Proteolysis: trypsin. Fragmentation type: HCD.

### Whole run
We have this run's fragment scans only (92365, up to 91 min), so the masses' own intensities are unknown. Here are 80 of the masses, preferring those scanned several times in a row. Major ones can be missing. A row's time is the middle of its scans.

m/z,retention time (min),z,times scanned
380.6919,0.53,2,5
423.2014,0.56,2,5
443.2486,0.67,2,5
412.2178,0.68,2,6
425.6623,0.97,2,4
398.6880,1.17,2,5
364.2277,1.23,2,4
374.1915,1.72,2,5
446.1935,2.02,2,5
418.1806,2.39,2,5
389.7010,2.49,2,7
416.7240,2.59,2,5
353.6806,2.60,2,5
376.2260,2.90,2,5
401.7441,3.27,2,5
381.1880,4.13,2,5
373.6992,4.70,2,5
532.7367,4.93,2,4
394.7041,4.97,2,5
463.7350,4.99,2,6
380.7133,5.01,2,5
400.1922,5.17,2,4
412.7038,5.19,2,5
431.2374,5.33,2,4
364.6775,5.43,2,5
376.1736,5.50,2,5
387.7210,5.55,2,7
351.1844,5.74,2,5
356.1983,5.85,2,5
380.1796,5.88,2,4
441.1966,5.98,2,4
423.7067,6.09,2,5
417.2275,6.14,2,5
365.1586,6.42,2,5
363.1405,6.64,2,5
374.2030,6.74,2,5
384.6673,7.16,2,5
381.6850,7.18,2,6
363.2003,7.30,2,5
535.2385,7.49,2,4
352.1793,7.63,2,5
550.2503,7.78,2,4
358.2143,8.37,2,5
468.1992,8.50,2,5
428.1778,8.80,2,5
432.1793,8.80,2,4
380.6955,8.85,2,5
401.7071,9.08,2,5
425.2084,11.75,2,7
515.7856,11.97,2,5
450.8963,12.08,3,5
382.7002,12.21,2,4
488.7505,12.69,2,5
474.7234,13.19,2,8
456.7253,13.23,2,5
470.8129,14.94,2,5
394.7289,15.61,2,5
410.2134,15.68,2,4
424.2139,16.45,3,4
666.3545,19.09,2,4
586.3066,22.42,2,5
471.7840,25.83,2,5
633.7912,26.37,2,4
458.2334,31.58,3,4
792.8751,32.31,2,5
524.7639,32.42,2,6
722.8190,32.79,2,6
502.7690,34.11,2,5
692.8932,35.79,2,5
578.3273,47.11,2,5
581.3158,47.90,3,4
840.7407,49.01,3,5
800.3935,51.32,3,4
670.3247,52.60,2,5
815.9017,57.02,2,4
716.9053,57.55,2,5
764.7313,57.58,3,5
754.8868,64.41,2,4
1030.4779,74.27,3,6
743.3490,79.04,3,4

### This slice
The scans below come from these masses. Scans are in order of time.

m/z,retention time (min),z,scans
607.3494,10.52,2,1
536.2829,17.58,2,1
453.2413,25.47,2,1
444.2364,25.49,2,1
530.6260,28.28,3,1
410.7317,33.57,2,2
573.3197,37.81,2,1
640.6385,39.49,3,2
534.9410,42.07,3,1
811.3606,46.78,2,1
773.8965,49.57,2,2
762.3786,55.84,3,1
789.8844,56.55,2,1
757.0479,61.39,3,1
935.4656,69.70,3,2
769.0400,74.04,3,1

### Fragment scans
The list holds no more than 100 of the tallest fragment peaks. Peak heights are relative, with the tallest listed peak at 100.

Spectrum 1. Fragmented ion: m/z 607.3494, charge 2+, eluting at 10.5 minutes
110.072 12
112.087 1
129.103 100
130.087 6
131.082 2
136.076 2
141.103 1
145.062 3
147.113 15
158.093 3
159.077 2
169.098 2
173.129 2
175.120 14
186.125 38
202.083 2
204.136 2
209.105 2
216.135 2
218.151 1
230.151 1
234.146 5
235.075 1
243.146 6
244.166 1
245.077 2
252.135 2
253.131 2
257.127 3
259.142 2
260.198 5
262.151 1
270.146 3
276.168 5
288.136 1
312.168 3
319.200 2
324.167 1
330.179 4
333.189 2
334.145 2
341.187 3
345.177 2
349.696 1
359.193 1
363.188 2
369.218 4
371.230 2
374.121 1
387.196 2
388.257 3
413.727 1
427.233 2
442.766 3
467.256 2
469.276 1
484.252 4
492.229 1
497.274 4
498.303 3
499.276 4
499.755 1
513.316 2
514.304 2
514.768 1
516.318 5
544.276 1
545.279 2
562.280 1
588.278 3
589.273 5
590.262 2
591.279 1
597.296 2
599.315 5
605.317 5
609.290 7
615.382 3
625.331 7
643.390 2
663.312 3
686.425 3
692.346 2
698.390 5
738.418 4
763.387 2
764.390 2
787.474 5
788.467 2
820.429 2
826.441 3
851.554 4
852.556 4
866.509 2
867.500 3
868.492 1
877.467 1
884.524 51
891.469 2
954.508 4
Interpreted peaks:
| m/z | ion |
|---|---|
| 147.113 | y1 |
| 260.198 | y2 |
| 388.257 | y3 |
| 516.318 | y4 |
| 615.382 | y5 |
| 686.425 | y6 |
| 787.474 | y7 |
| 884.524 | y8 |
| 442.766 | y8(2+) |
| 145.062 | b2 |
| 202.083 | b3 |
| 330.179 | b4 |
| 427.233 | b5 |
| 599.315 | b7 |
| 698.390 | b8 |
| 349.696 | b8(2+) |
| 826.441 | b9 |
| 413.727 | b9(2+) |
| 954.508 | b10 |
| 129.103 | y1-18 |
| 130.087 | y1-17 |
| 371.230 | y3-17 |
| 866.509 | y8-18 |
| 867.500 | y8-17 |
| 498.303 | y9-17(2+) |
| 312.168 | b4-18 |
| 341.187 | b8-17(2+) |
| 243.146 | int(GGK) |
| 252.135 | int(PTA-18) |
| 270.146 | int(PTA) |
| 369.218 | int(PTAV) |
| 497.274 | int(PTAVQ) |
| 625.331 | int(PTAVQQ) |
Match: SGGKPTAVQQIK
Estimated probability: 99%

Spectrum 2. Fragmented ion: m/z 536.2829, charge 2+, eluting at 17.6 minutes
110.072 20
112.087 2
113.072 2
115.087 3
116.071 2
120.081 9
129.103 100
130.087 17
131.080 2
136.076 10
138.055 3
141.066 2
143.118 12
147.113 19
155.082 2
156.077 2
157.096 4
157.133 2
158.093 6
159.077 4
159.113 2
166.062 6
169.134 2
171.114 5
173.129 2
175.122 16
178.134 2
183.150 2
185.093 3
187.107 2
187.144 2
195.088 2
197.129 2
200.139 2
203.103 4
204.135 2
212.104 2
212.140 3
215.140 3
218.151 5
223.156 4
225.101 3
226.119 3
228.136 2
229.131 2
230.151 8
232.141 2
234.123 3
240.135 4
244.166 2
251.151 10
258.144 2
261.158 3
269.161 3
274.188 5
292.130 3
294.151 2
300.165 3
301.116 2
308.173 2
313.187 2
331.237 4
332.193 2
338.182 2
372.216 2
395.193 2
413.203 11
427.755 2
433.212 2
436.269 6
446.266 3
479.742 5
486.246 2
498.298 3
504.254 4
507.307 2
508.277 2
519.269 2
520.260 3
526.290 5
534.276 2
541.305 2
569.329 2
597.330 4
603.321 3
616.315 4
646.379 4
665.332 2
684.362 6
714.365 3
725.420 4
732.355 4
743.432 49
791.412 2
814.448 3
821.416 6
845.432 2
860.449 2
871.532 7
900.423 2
Interpreted peaks:
| m/z | ion |
|---|---|
| 147.113 | y1 |
| 261.158 | y2 |
| 332.193 | y3 |
| 665.332 | y6 |
| 821.416 | y8 |
| 479.742 | y9(2+) |
| 251.151 | b2 |
| 308.173 | b3 |
| 129.103 | y1-18 |
| 130.087 | y1-17 |
| 223.156 | a2 |
| 110.072 | imm(H) |
| 120.081 | imm(F) |
Match: LHGVAFDANK
Estimated probability: 99%

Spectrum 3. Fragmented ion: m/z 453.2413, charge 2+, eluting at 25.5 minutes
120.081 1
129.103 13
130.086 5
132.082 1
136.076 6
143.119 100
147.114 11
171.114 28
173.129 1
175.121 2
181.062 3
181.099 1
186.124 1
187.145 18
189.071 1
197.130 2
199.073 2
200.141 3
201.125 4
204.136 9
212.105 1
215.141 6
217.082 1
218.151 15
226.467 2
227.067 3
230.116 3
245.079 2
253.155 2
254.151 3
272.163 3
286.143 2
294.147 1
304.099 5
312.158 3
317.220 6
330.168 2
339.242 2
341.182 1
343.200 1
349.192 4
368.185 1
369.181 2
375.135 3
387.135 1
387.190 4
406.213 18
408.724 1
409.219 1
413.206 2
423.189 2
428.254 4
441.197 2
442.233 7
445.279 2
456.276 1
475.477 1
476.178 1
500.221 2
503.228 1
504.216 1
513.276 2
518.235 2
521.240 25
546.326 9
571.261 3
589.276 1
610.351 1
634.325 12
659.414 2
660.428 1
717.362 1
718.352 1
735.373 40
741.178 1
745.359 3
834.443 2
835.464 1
Interpreted peaks:
| m/z | ion |
|---|---|
| 147.114 | y1 |
| 218.151 | y2 |
| 349.192 | y3 |
| 406.213 | y4 |
| 521.240 | y5 |
| 634.325 | y6 |
| 735.373 | y7 |
| 834.443 | y8 |
| 171.114 | b2 |
| 272.163 | b3 |
| 129.103 | y1-18 |
| 130.086 | y1-17 |
| 200.141 | y2-18 |
| 201.125 | y2-17 |
| 503.228 | y5-18 |
| 504.216 | y5-17 |
| 717.362 | y7-18 |
| 718.352 | y7-17 |
| 408.724 | y8-18(2+) |
| 254.151 | b3-18 |
| 143.119 | a2 |
| 187.145 | int(TL-28) |
| 189.071 | int(GM) |
| 197.130 | int(TL-18) |
| 215.141 | int(TL) |
| 286.143 | int(LDG) |
| 304.099 | int(DGM) |
| 312.158 | int(TLD-18) |
| 330.168 | int(TLD) |
| 375.135 | int(DGMA) |
| 387.190 | int(TLDG) |
Match: AVTLDGMAK
Estimated probability: 99%
Probably co-isolated: EDITQLGK, 2+, precursor 452.24. Ions: y2 204.136, b2 245.079, y3 317.220, y4 445.279, y5 546.326, y6 659.414

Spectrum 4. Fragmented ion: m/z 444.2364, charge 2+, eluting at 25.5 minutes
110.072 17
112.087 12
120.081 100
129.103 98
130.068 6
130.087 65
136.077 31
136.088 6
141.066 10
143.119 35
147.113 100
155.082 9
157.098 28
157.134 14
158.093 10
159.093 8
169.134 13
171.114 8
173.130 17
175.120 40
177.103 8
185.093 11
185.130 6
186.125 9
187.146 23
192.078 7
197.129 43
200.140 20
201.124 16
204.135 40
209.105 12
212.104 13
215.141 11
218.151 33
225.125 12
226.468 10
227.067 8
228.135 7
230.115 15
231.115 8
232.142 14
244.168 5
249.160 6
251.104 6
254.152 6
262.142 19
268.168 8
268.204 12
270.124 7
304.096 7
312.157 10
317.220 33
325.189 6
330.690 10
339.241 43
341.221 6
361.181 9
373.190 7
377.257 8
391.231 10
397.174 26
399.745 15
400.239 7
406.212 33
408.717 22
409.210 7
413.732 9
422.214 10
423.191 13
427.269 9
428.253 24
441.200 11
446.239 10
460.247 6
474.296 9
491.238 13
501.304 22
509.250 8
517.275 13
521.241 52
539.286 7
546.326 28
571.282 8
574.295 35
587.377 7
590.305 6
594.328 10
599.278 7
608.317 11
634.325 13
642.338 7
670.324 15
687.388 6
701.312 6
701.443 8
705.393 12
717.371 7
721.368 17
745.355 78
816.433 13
Against scan 3, the neutral mass is about 18.01 Da lighter. Shared peaks include scan 3's b2, y1, y2, y4, y5 and y6. Moved by the same mass: scan 3's b3 to 254.152, y7 to 717.371, y8 to 816.433.
Interpreted peaks:
| m/z | ion |
|---|---|
| 147.113 | y1 |
| 218.151 | y2 |
| 406.212 | y4 |
| 521.241 | y5 |
| 634.325 | y6 |
| 717.371 | y7 |
| 816.433 | y8 |
| 408.717 | y8(2+) |
| 171.114 | b2 |
| 254.152 | b3 |
| 539.286 | b6 |
| 670.324 | b7 |
| 129.103 | y1-18 |
| 130.087 | y1-17 |
| 200.140 | y2-18 |
| 201.124 | y2-17 |
| 143.119 | a2 |
| 304.096 | int(DGM) |
| 312.157 | int(T(-18.01)LD) |
Match: AVT(-18.01)LDGMAK
Estimated probability: 90%

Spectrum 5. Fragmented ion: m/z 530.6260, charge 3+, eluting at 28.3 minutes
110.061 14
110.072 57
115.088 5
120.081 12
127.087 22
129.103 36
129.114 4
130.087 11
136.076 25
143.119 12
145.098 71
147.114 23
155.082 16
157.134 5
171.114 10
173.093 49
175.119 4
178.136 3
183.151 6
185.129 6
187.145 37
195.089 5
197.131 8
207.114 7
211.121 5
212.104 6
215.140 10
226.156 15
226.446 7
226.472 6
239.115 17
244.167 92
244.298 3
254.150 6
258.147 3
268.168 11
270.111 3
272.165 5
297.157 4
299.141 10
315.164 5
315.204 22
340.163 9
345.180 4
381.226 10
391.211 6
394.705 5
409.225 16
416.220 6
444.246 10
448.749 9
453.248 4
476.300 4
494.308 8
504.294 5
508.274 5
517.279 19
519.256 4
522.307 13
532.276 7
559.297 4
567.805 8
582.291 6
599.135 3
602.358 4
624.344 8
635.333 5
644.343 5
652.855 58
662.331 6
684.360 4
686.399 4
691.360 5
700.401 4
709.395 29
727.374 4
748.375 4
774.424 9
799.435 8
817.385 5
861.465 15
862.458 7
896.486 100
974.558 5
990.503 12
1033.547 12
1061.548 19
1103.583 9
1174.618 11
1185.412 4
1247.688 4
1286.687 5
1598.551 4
Interpreted peaks:
| m/z | ion |
|---|---|
| 147.114 | y1 |
| 244.167 | y2 |
| 315.204 | y3 |
| 444.246 | y4 |
| 799.435 | y7 |
| 896.486 | y8 |
| 448.749 | y8(2+) |
| 567.805 | y10(2+) |
| 1247.688 | y11 |
| 624.344 | y11(2+) |
| 652.855 | y12(2+) |
| 709.395 | y13(2+) |
| 173.093 | b2 |
| 453.248 | b9(2+) |
| 1033.547 | b10 |
| 517.279 | b10(2+) |
| 129.103 | y1-18 |
| 130.087 | y1-17 |
| 226.156 | y2-18 |
| 391.211 | y7-18(2+) |
| 1286.687 | y12-18 |
| 644.343 | y12-17(2+) |
| 155.082 | b2-18 |
| 268.168 | b3-18 |
| 508.274 | b10-18(2+) |
| 145.098 | a2 |
| 143.119 | int(LG-28) |
| 171.114 | int(LG) |
| 187.145 | int(TL-28) |
| 197.131 | int(TL-18) |
| 211.121 | int(TH-28) |
| 212.104 | int(PN) |
| 215.140 | int(TL) |
| 239.115 | int(TH) |
| 340.163 | int(PNQ) |
| 409.225 | int(GLTH) |
| 582.291 | int(PNQIE) |
| 110.072 | imm(H) |
Match: ATLGLTHPNQIEAPK
Estimated probability: 99%

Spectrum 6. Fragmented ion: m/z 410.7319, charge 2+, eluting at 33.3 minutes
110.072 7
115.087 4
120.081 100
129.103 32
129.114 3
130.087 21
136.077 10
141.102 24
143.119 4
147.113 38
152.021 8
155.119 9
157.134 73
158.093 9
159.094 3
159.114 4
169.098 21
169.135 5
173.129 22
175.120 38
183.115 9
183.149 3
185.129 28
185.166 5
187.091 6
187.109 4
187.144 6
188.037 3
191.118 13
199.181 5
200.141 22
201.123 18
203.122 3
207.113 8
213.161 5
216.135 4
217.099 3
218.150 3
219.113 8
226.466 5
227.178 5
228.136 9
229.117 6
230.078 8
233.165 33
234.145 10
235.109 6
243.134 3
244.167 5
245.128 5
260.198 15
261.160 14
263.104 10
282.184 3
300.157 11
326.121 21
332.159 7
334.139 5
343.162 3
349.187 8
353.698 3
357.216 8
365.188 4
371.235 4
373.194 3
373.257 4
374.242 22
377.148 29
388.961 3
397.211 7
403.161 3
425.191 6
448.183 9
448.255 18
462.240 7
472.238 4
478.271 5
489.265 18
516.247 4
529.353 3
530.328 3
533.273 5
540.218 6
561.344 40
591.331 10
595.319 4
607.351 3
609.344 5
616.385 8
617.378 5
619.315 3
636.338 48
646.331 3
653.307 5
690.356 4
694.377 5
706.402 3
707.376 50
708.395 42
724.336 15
Interpreted peaks:
| m/z | ion |
|---|---|
| 147.113 | y1 |
| 260.198 | y2 |
| 374.242 | y3 |
| 489.265 | y4 |
| 636.338 | y5 |
| 707.376 | y6 |
| 185.129 | b2 |
| 129.103 | y1-18 |
| 130.087 | y1-17 |
| 357.216 | y3-17 |
| 472.238 | y4-17 |
| 619.315 | y5-17 |
| 157.134 | a2 |
| 334.139 | int(AFD) |
| 343.162 | int(DNL) |
| 377.148 | int(FDN) |
| 448.183 | int(AFDN) |
| 120.081 | imm(F) |
Match: LAFDNLK
Estimated probability: 95%

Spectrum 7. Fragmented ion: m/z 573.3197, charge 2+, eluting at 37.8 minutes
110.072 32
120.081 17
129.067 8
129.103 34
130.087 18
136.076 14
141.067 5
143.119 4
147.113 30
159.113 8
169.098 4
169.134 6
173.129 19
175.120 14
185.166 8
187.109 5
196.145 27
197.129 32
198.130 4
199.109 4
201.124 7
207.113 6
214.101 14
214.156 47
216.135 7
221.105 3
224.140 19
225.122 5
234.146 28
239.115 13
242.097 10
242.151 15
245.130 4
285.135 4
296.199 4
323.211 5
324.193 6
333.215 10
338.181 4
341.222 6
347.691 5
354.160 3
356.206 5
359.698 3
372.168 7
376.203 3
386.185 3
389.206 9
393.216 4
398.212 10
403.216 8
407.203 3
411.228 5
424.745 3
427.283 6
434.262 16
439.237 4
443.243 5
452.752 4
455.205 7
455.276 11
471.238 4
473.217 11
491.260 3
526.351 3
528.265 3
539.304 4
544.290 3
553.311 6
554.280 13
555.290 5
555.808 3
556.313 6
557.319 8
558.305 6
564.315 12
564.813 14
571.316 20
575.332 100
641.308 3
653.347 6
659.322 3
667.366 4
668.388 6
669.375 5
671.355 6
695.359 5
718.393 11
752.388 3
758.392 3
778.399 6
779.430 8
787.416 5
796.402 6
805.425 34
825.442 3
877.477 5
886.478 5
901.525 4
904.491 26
Interpreted peaks:
| m/z | ion |
|---|---|
| 147.113 | y1 |
| 234.146 | y2 |
| 333.215 | y3 |
| 434.262 | y4 |
| 571.316 | y5 |
| 718.393 | y6 |
| 359.698 | y6(2+) |
| 805.425 | y7 |
| 403.216 | y7(2+) |
| 904.491 | y8 |
| 452.752 | y8(2+) |
| 242.151 | b2 |
| 341.222 | b3 |
| 129.103 | y1-18 |
| 130.087 | y1-17 |
| 216.135 | y2-18 |
| 553.311 | y5-18 |
| 787.416 | y7-18 |
| 886.478 | y8-18 |
| 224.140 | b2-18 |
| 225.122 | b2-17 |
| 323.211 | b3-18 |
| 324.193 | b3-17 |
| 411.228 | b4-17 |
| 695.359 | b6-17 |
| 347.691 | b6-18(2+) |
| 796.402 | b7-17 |
| 398.212 | b7-18(2+) |
| 491.260 | b9-18(2+) |
| 214.156 | a2 |
| 564.315 | precursor-18(2+) |
| 564.813 | precursor-17(2+) |
| 159.113 | int(VS-28) |
| 169.098 | int(VS-18) |
| 173.129 | int(TV-28) |
| 187.109 | int(VS) |
| 201.124 | int(TV) |
| 221.105 | int(HT-18) |
| 239.115 | int(HT) |
| 285.135 | int(FH) |
| 338.181 | int(HTV) |
| 354.160 | int(SFH-18) |
| 372.168 | int(SFH) |
| 386.185 | int(FHT) |
| 471.238 | int(VSFH) |
| 473.217 | int(SFHT) |
| 110.072 | imm(H) |
| 120.081 | imm(F) |
Match: QLVSFHTVSK
Estimated probability: 99%

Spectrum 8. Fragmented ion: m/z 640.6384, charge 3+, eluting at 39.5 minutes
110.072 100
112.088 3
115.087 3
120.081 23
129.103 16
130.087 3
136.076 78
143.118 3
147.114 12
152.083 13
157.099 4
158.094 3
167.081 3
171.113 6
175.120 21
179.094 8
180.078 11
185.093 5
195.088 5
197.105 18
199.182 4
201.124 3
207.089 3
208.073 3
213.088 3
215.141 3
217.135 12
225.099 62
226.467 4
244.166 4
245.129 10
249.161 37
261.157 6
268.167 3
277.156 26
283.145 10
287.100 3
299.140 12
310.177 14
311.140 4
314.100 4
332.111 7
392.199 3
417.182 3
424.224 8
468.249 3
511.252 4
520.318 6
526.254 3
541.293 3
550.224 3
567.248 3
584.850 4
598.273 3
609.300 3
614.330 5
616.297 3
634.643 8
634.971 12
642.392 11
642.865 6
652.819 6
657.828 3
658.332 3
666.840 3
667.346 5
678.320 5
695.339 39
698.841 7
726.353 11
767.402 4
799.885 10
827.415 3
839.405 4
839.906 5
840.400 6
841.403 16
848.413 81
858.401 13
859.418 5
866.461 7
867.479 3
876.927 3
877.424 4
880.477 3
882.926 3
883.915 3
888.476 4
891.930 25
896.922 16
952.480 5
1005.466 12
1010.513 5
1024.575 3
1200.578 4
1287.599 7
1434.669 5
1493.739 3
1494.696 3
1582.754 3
Interpreted peaks:
| m/z | ion |
|---|---|
| 175.120 | y1 |
| 841.403 | y6 |
| 609.300 | y9(2+) |
| 799.885 | y12(2+) |
| 848.413 | y13(2+) |
| 891.930 | y14(2+) |
| 225.099 | b2 |
| 616.297 | b5 |
| 652.819 | b11(2+) |
| 726.353 | b12(2+) |
| 158.094 | y1-17 |
| 1200.578 | y9-17 |
| 839.405 | y13-18(2+) |
| 839.906 | y13-17(2+) |
| 882.926 | y14-18(2+) |
| 207.089 | b2-18 |
| 1287.599 | b11-17 |
| 1434.669 | b12-17 |
| 197.105 | a2 |
| 634.643 | precursor-18(3+) |
| 634.971 | precursor-17(3+) |
| 157.099 | int(SP-28) |
| 167.081 | int(SP-18) |
| 185.093 | int(SP) |
| 217.135 | int(PF-28) |
| 245.129 | int(PF) |
| 283.145 | int(FY-28) |
| 311.140 | int(FY) |
| 392.199 | int(PFF) |
| 110.072 | imm(H) |
| 112.088 | imm(R-17) |
| 120.081 | imm(F) |
| 136.076 | imm(Y) |
| 840.400 | y13-17(2+)+i |
Match: HSPFFSGYRPQFYMR
Estimated probability: 99%

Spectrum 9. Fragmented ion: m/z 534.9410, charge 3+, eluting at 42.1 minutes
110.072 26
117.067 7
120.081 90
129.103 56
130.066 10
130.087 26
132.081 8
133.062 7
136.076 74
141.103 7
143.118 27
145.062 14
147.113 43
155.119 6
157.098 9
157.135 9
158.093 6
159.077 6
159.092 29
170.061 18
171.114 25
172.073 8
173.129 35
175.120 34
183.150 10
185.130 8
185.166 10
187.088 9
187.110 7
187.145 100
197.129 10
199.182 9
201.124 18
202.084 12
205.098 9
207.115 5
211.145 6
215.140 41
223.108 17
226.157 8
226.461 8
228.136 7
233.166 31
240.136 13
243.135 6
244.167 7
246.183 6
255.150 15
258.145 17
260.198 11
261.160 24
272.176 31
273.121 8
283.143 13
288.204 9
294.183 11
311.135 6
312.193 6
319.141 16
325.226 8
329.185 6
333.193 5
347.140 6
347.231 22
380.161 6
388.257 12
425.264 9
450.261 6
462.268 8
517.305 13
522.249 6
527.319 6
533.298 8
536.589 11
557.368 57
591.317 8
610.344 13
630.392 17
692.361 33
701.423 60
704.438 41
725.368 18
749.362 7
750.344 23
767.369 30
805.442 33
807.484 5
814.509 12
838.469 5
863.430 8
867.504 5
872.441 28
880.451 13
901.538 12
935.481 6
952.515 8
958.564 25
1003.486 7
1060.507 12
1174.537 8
Interpreted peaks:
| m/z | ion |
|---|---|
| 175.120 | y1 |
| 288.204 | y2 |
| 425.264 | y3 |
| 610.344 | y5 |
| 725.368 | y6 |
| 872.441 | y7 |
| 1003.486 | y8 |
| 1060.507 | y9 |
| 1174.537 | y10 |
| 215.140 | b2 |
| 158.093 | y1-17 |
| 197.129 | b2-18 |
| 187.145 | a2 |
| 273.121 | int(TNG) |
| 329.185 | int(LTN) |
| 110.072 | imm(H) |
| 120.081 | imm(F) |
Match: TLLTNGMFDNAHIR
Estimated probability: 99%

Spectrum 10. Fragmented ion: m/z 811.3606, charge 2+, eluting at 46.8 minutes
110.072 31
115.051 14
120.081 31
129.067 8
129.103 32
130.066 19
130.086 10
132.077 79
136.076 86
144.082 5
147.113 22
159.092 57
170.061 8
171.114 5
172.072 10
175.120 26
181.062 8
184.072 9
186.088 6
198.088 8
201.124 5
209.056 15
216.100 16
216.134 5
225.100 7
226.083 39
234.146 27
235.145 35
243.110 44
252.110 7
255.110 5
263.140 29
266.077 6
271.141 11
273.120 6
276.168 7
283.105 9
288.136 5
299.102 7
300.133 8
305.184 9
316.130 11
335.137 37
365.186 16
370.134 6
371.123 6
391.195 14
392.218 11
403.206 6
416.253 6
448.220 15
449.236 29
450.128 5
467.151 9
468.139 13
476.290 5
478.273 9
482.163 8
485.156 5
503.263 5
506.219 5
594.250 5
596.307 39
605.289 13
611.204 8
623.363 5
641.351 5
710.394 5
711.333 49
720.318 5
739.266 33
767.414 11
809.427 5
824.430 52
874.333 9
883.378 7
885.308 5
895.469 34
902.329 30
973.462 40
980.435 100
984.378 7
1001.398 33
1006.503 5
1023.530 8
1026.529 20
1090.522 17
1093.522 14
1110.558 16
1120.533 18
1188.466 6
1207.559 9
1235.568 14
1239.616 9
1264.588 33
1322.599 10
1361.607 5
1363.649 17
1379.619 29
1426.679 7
Interpreted peaks:
| m/z | ion |
|---|---|
| 147.113 | y1 |
| 234.146 | y2 |
| 305.184 | y3 |
| 392.218 | y4 |
| 449.236 | y5 |
| 596.307 | y6 |
| 711.333 | y7 |
| 973.462 | y9 |
| 1120.533 | y10 |
| 1235.568 | y11 |
| 1322.599 | y12 |
| 1379.619 | y13 |
| 243.110 | b2 |
| 300.133 | b3 |
| 129.103 | y1-18 |
| 130.086 | y1-17 |
| 216.134 | y2-18 |
| 1361.607 | y13-18 |
| 225.100 | b2-18 |
| 226.083 | b2-17 |
| 283.105 | b3-17 |
| 370.134 | b4-17 |
| 198.088 | int(GSA-18) |
| 216.100 | int(GSA) |
| 255.110 | int(QGS-18) |
| 273.120 | int(QGS) |
| 120.081 | imm(F) |
| 136.076 | imm(Y) |
Match: NQGSDFYVDFGSASK
Estimated probability: 99%

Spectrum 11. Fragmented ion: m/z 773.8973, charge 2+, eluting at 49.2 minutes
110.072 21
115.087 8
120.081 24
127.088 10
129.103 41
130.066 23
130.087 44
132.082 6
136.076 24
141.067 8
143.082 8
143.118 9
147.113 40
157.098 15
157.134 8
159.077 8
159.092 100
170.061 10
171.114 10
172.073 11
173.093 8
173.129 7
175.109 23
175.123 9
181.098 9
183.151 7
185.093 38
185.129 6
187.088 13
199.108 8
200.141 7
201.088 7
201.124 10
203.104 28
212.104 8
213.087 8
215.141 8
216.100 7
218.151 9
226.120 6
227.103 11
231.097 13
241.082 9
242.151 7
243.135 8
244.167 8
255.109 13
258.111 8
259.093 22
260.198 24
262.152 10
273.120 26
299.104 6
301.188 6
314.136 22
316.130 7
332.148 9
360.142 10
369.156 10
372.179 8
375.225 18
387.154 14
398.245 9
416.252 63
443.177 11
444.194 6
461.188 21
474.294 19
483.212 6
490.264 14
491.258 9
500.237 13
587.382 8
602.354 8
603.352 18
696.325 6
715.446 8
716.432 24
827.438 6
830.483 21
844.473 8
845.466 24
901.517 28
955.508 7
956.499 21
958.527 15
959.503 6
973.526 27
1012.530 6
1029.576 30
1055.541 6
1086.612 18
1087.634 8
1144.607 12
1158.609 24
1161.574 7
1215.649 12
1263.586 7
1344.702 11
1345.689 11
Interpreted peaks:
| m/z | ion |
|---|---|
| 147.113 | y1 |
| 260.198 | y2 |
| 375.225 | y3 |
| 474.294 | y4 |
| 587.382 | y5 |
| 716.432 | y6 |
| 845.466 | y7 |
| 973.526 | y8 |
| 1086.612 | y9 |
| 1215.649 | y10 |
| 1344.702 | y11 |
| 203.104 | b2 |
| 332.148 | b3 |
| 461.188 | b4 |
| 129.103 | y1-18 |
| 130.087 | y1-17 |
| 955.508 | y8-18 |
| 956.499 | y8-17 |
| 185.093 | b2-18 |
| 314.136 | b3-18 |
| 443.177 | b4-18 |
| 175.109 | a2 |
| 360.142 | int(TEE) |
| 372.179 | int(EEL) |
| 387.154 | int(QEE) |
| 500.237 | int(EELQ) |
Match: TTEELQEEIVDLK
Estimated probability: 99%
Probably co-isolated: EAWEQANIIEVSR, 2+, precursor 772.89. Ions: b2 201.088, y2 262.152, y4 490.264, y5 603.352, y7 830.483, y8 901.517, y9 1029.576

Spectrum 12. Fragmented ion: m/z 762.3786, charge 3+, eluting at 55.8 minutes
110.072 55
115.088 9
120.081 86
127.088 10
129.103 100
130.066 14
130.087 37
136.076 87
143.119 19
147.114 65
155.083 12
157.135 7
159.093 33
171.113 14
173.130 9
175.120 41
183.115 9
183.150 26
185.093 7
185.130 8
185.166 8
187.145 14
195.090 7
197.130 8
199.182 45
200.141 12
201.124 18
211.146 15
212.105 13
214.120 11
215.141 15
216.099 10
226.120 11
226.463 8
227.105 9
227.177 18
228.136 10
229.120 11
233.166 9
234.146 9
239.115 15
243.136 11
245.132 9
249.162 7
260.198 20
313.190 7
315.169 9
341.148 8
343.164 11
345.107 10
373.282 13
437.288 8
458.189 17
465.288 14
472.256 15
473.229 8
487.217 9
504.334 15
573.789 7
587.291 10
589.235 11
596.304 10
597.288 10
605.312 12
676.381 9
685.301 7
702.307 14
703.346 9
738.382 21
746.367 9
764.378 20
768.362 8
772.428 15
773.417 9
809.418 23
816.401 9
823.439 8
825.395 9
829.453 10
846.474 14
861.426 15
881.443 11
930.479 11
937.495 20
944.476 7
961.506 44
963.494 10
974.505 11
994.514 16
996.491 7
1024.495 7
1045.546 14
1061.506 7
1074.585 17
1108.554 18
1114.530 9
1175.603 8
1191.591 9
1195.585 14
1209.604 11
Interpreted peaks:
| m/z | ion |
|---|---|
| 175.120 | y1 |
| 738.382 | y6 |
| 809.418 | y7 |
| 937.495 | y8 |
| 1024.495 | y9 |
| 1195.585 | y12 |
| 200.141 | b2 |
| 315.169 | b3 |
| 183.115 | b2-17 |
| 120.081 | imm(F) |
Match: AKDPLFGLTM(+15.99)GGGSQASTDLFR
Estimated probability: 90%
Probably co-isolated: IITHPNFNGNTLDNDIMLIK, 3+, precursor 761.73. Ions: y1 147.114, b2 227.177, y2 260.198, y3 373.282, b4 465.288, b6 676.381, y8 961.506, b9 994.514, b10 1108.554, b11 1209.604

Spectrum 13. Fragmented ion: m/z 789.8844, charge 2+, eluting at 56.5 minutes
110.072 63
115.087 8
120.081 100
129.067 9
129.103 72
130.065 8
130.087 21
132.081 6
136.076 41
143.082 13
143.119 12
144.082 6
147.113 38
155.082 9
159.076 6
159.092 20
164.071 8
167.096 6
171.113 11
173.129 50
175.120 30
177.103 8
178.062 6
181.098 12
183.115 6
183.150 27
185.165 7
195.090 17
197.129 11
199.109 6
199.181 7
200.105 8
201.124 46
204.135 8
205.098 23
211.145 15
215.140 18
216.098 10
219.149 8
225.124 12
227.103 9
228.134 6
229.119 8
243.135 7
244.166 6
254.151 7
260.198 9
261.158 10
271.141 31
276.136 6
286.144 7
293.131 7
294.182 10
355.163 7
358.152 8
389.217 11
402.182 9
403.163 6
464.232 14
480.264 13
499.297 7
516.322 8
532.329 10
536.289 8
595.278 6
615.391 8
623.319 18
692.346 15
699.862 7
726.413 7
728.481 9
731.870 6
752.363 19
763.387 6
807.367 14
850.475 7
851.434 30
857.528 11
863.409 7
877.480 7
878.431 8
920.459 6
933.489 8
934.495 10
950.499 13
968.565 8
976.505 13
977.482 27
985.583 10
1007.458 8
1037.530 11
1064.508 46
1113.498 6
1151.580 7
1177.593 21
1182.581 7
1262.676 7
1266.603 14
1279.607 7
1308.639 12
Interpreted peaks:
| m/z | ion |
|---|---|
| 175.120 | y1 |
| 464.232 | y4 |
| 692.346 | y6 |
| 807.367 | y7 |
| 920.459 | y8 |
| 977.482 | y9 |
| 1064.508 | y10 |
| 1177.593 | y11 |
| 1308.639 | y12 |
| 143.082 | b2 |
| 271.141 | b3 |
| 402.182 | b4 |
| 115.087 | a2 |
Match: AAQMLSGIDLDSAMR
Estimated probability: 99%
Probably co-isolated: SLIDNSVVESFGAGGK, 2+, precursor 790.40. Ions: y1 147.113, b2 201.124, y2 204.135, y3 261.158, y5 389.217, y6 536.289, y7 623.319, y8 752.363, y9 851.434, y10 950.499, y11 1037.530, y12 1151.580, y13 1266.603

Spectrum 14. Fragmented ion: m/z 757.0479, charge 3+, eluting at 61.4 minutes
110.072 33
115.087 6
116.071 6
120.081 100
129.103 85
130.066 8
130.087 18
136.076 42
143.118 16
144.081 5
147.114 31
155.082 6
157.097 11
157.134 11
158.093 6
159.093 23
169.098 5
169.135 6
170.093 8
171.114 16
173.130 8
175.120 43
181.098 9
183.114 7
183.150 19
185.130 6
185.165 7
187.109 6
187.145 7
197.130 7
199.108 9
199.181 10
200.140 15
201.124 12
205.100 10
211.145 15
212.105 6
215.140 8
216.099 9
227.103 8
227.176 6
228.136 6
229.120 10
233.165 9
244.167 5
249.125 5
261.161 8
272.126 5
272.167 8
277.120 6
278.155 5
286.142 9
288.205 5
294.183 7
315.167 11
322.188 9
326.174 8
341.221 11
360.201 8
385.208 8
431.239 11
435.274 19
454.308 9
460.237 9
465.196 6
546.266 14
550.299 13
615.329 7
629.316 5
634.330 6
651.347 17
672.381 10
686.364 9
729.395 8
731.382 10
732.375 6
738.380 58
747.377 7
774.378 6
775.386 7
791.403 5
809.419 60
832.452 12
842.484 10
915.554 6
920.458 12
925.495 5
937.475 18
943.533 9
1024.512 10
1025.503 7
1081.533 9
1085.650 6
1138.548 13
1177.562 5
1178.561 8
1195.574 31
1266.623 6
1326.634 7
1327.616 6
Against scan 12, this peptide measures about 15.99 Da lighter. Recurring here: that scan's b2, b3, y1, y6, y7, y8, y9 and y12.
Interpreted peaks:
| m/z | ion |
|---|---|
| 175.120 | y1 |
| 322.188 | y2 |
| 435.274 | y3 |
| 550.299 | y4 |
| 651.347 | y5 |
| 326.174 | y5(2+) |
| 738.380 | y6 |
| 809.419 | y7 |
| 937.475 | y8 |
| 1024.512 | y9 |
| 1081.533 | y10 |
| 1138.548 | y11 |
| 1195.574 | y12 |
| 200.140 | b2 |
| 315.167 | b3 |
| 672.381 | b6 |
| 729.395 | b7 |
| 842.484 | b8 |
| 943.533 | b9 |
| 158.093 | y1-17 |
| 791.403 | y7-18 |
| 920.458 | y8-17 |
| 460.237 | y8-18(2+) |
| 1177.562 | y12-18 |
| 1178.561 | y12-17 |
| 183.114 | b2-17 |
| 143.118 | int(GL-28) |
| 171.114 | int(GL) |
| 183.150 | int(PL-28) |
| 187.145 | int(LT-28) |
| 197.130 | int(LT-18) |
| 201.124 | int(DL-28) |
| 211.145 | int(PL) |
| 215.140 | int(LT) |
| 216.099 | int(SQ) |
| 229.120 | int(DL) |
| 233.165 | int(LF-28) |
| 261.161 | int(LF) |
| 120.081 | imm(F) |
Match: AKDPLFGLTMGGGSQASTDLFR
Estimated probability: 99%

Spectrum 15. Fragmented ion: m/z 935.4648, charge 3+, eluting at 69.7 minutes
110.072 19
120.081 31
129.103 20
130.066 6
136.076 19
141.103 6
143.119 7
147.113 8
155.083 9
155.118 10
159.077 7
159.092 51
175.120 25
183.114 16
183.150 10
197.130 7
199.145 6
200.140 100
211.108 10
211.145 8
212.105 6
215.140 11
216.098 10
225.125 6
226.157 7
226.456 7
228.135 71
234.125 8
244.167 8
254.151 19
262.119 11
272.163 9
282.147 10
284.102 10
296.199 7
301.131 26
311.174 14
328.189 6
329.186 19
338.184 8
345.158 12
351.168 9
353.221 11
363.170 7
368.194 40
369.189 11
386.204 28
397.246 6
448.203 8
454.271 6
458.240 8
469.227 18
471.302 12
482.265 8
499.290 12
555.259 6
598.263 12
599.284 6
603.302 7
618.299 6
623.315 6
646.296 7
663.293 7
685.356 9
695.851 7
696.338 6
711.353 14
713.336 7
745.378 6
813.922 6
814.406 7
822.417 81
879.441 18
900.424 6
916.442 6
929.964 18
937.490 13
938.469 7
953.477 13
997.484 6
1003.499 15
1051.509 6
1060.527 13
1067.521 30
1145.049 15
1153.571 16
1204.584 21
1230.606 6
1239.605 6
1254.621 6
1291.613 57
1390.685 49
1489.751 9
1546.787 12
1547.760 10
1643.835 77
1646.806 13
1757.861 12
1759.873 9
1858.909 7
Interpreted peaks:
| m/z | ion |
|---|---|
| 175.120 | y1 |
| 338.184 | y2 |
| 469.227 | y3 |
| 598.263 | y4 |
| 711.353 | y5 |
| 953.477 | y7 |
| 1067.521 | y8 |
| 1204.584 | y9 |
| 1291.613 | y10 |
| 1390.685 | y11 |
| 695.851 | y11(2+) |
| 1489.751 | y12 |
| 745.378 | y12(2+) |
| 1546.787 | y13 |
| 1643.835 | y14 |
| 822.417 | y14(2+) |
| 1757.861 | y15 |
| 879.441 | y15(2+) |
| 1858.909 | y16 |
| 929.964 | y16(2+) |
| 1003.499 | y17(2+) |
| 1060.527 | y18(2+) |
| 1153.571 | y19(2+) |
| 228.135 | b2 |
| 329.186 | b3 |
| 386.204 | b4 |
| 499.290 | b5 |
| 685.356 | b6 |
| 1051.509 | y18-18(2+) |
| 1145.049 | y19-17(2+) |
| 211.108 | b2-17 |
| 311.174 | b3-18 |
| 368.194 | b4-18 |
| 482.265 | b5-17 |
| 200.140 | a2 |
| 155.083 | int(PG) |
| 159.077 | int(TG) |
| 197.130 | int(LT-18) |
| 199.145 | int(VV) |
| 212.105 | int(NP) |
| 215.140 | int(LT) |
| 216.098 | int(TN) |
| 234.125 | int(NF-28) |
| 254.151 | int(PGV) |
| 262.119 | int(NF) |
| 272.163 | int(LTG) |
| 301.131 | int(WN) |
| 345.158 | int(NFT-18) |
| 353.221 | int(PGVV) |
| 363.170 | int(NFT) |
| 448.203 | int(WNF) |
| 458.240 | int(TGIW) |
| 110.072 | imm(H) |
| 120.081 | imm(F) |
| 136.076 | imm(Y) |
| 159.092 | imm(W) |
Match: NLTGIWNFTNPGVVSHNEILEMYR
Estimated probability: 99%

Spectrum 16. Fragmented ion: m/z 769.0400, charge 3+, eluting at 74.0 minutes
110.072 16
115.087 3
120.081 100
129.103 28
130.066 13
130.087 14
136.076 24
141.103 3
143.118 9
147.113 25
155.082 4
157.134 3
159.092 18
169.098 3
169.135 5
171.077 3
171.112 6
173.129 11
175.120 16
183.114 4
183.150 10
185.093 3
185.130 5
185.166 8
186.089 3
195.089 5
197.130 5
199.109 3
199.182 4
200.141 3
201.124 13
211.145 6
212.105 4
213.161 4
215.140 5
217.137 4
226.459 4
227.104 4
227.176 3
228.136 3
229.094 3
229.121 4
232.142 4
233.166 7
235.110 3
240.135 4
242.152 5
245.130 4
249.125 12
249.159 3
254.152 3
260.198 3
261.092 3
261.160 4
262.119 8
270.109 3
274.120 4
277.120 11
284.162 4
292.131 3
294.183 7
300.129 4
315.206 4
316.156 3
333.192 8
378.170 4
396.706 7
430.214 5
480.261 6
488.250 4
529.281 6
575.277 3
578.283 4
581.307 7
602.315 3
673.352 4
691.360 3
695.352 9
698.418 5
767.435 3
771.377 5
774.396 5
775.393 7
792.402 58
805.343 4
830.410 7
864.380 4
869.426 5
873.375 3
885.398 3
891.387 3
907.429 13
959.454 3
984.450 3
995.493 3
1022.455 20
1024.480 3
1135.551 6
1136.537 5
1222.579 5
Interpreted peaks:
| m/z | ion |
|---|---|
| 175.120 | y1 |
| 333.192 | y3 |
| 480.261 | y4 |
| 581.307 | y5 |
| 695.352 | y6 |
| 396.706 | y7(2+) |
| 907.429 | y8 |
| 1022.455 | y9 |
| 1135.551 | y10 |
| 1222.579 | y11 |
| 277.120 | b2 |
| 378.170 | b3 |
| 578.283 | b5 |
| 691.360 | b6 |
| 673.352 | b6-18 |
| 774.396 | b7-18 |
| 249.125 | a2 |
| 274.120 | int(SGF-18) |
| 292.131 | int(SGF) |
| 120.081 | imm(F) |
Match: FETSLLTSGFSLDDPNTFGTR
Estimated probability: 99%

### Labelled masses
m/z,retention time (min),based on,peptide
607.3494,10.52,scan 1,SGGKPTAVQQIK
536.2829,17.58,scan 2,LHGVAFDANK
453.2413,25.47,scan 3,AVTLDGMAK
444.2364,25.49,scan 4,AVT(-18.01)LDGMAK
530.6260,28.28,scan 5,ATLGLTHPNQIEAPK
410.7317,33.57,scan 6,LAFDNLK
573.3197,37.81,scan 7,QLVSFHTVSK
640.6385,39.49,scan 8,HSPFFSGYRPQFYMR
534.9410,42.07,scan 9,TLLTNGMFDNAHIR
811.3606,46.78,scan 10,NQGSDFYVDFGSASK
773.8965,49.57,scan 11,TTEELQEEIVDLK
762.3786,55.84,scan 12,AKDPLFGLTM(+15.99)GGGSQASTDLFR
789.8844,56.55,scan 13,AAQMLSGIDLDSAMR
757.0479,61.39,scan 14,AKDPLFGLTMGGGSQASTDLFR
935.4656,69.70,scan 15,NLTGIWNFTNPGVVSHNEILEMYR
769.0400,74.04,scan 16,FETSLLTSGFSLDDPNTFGTR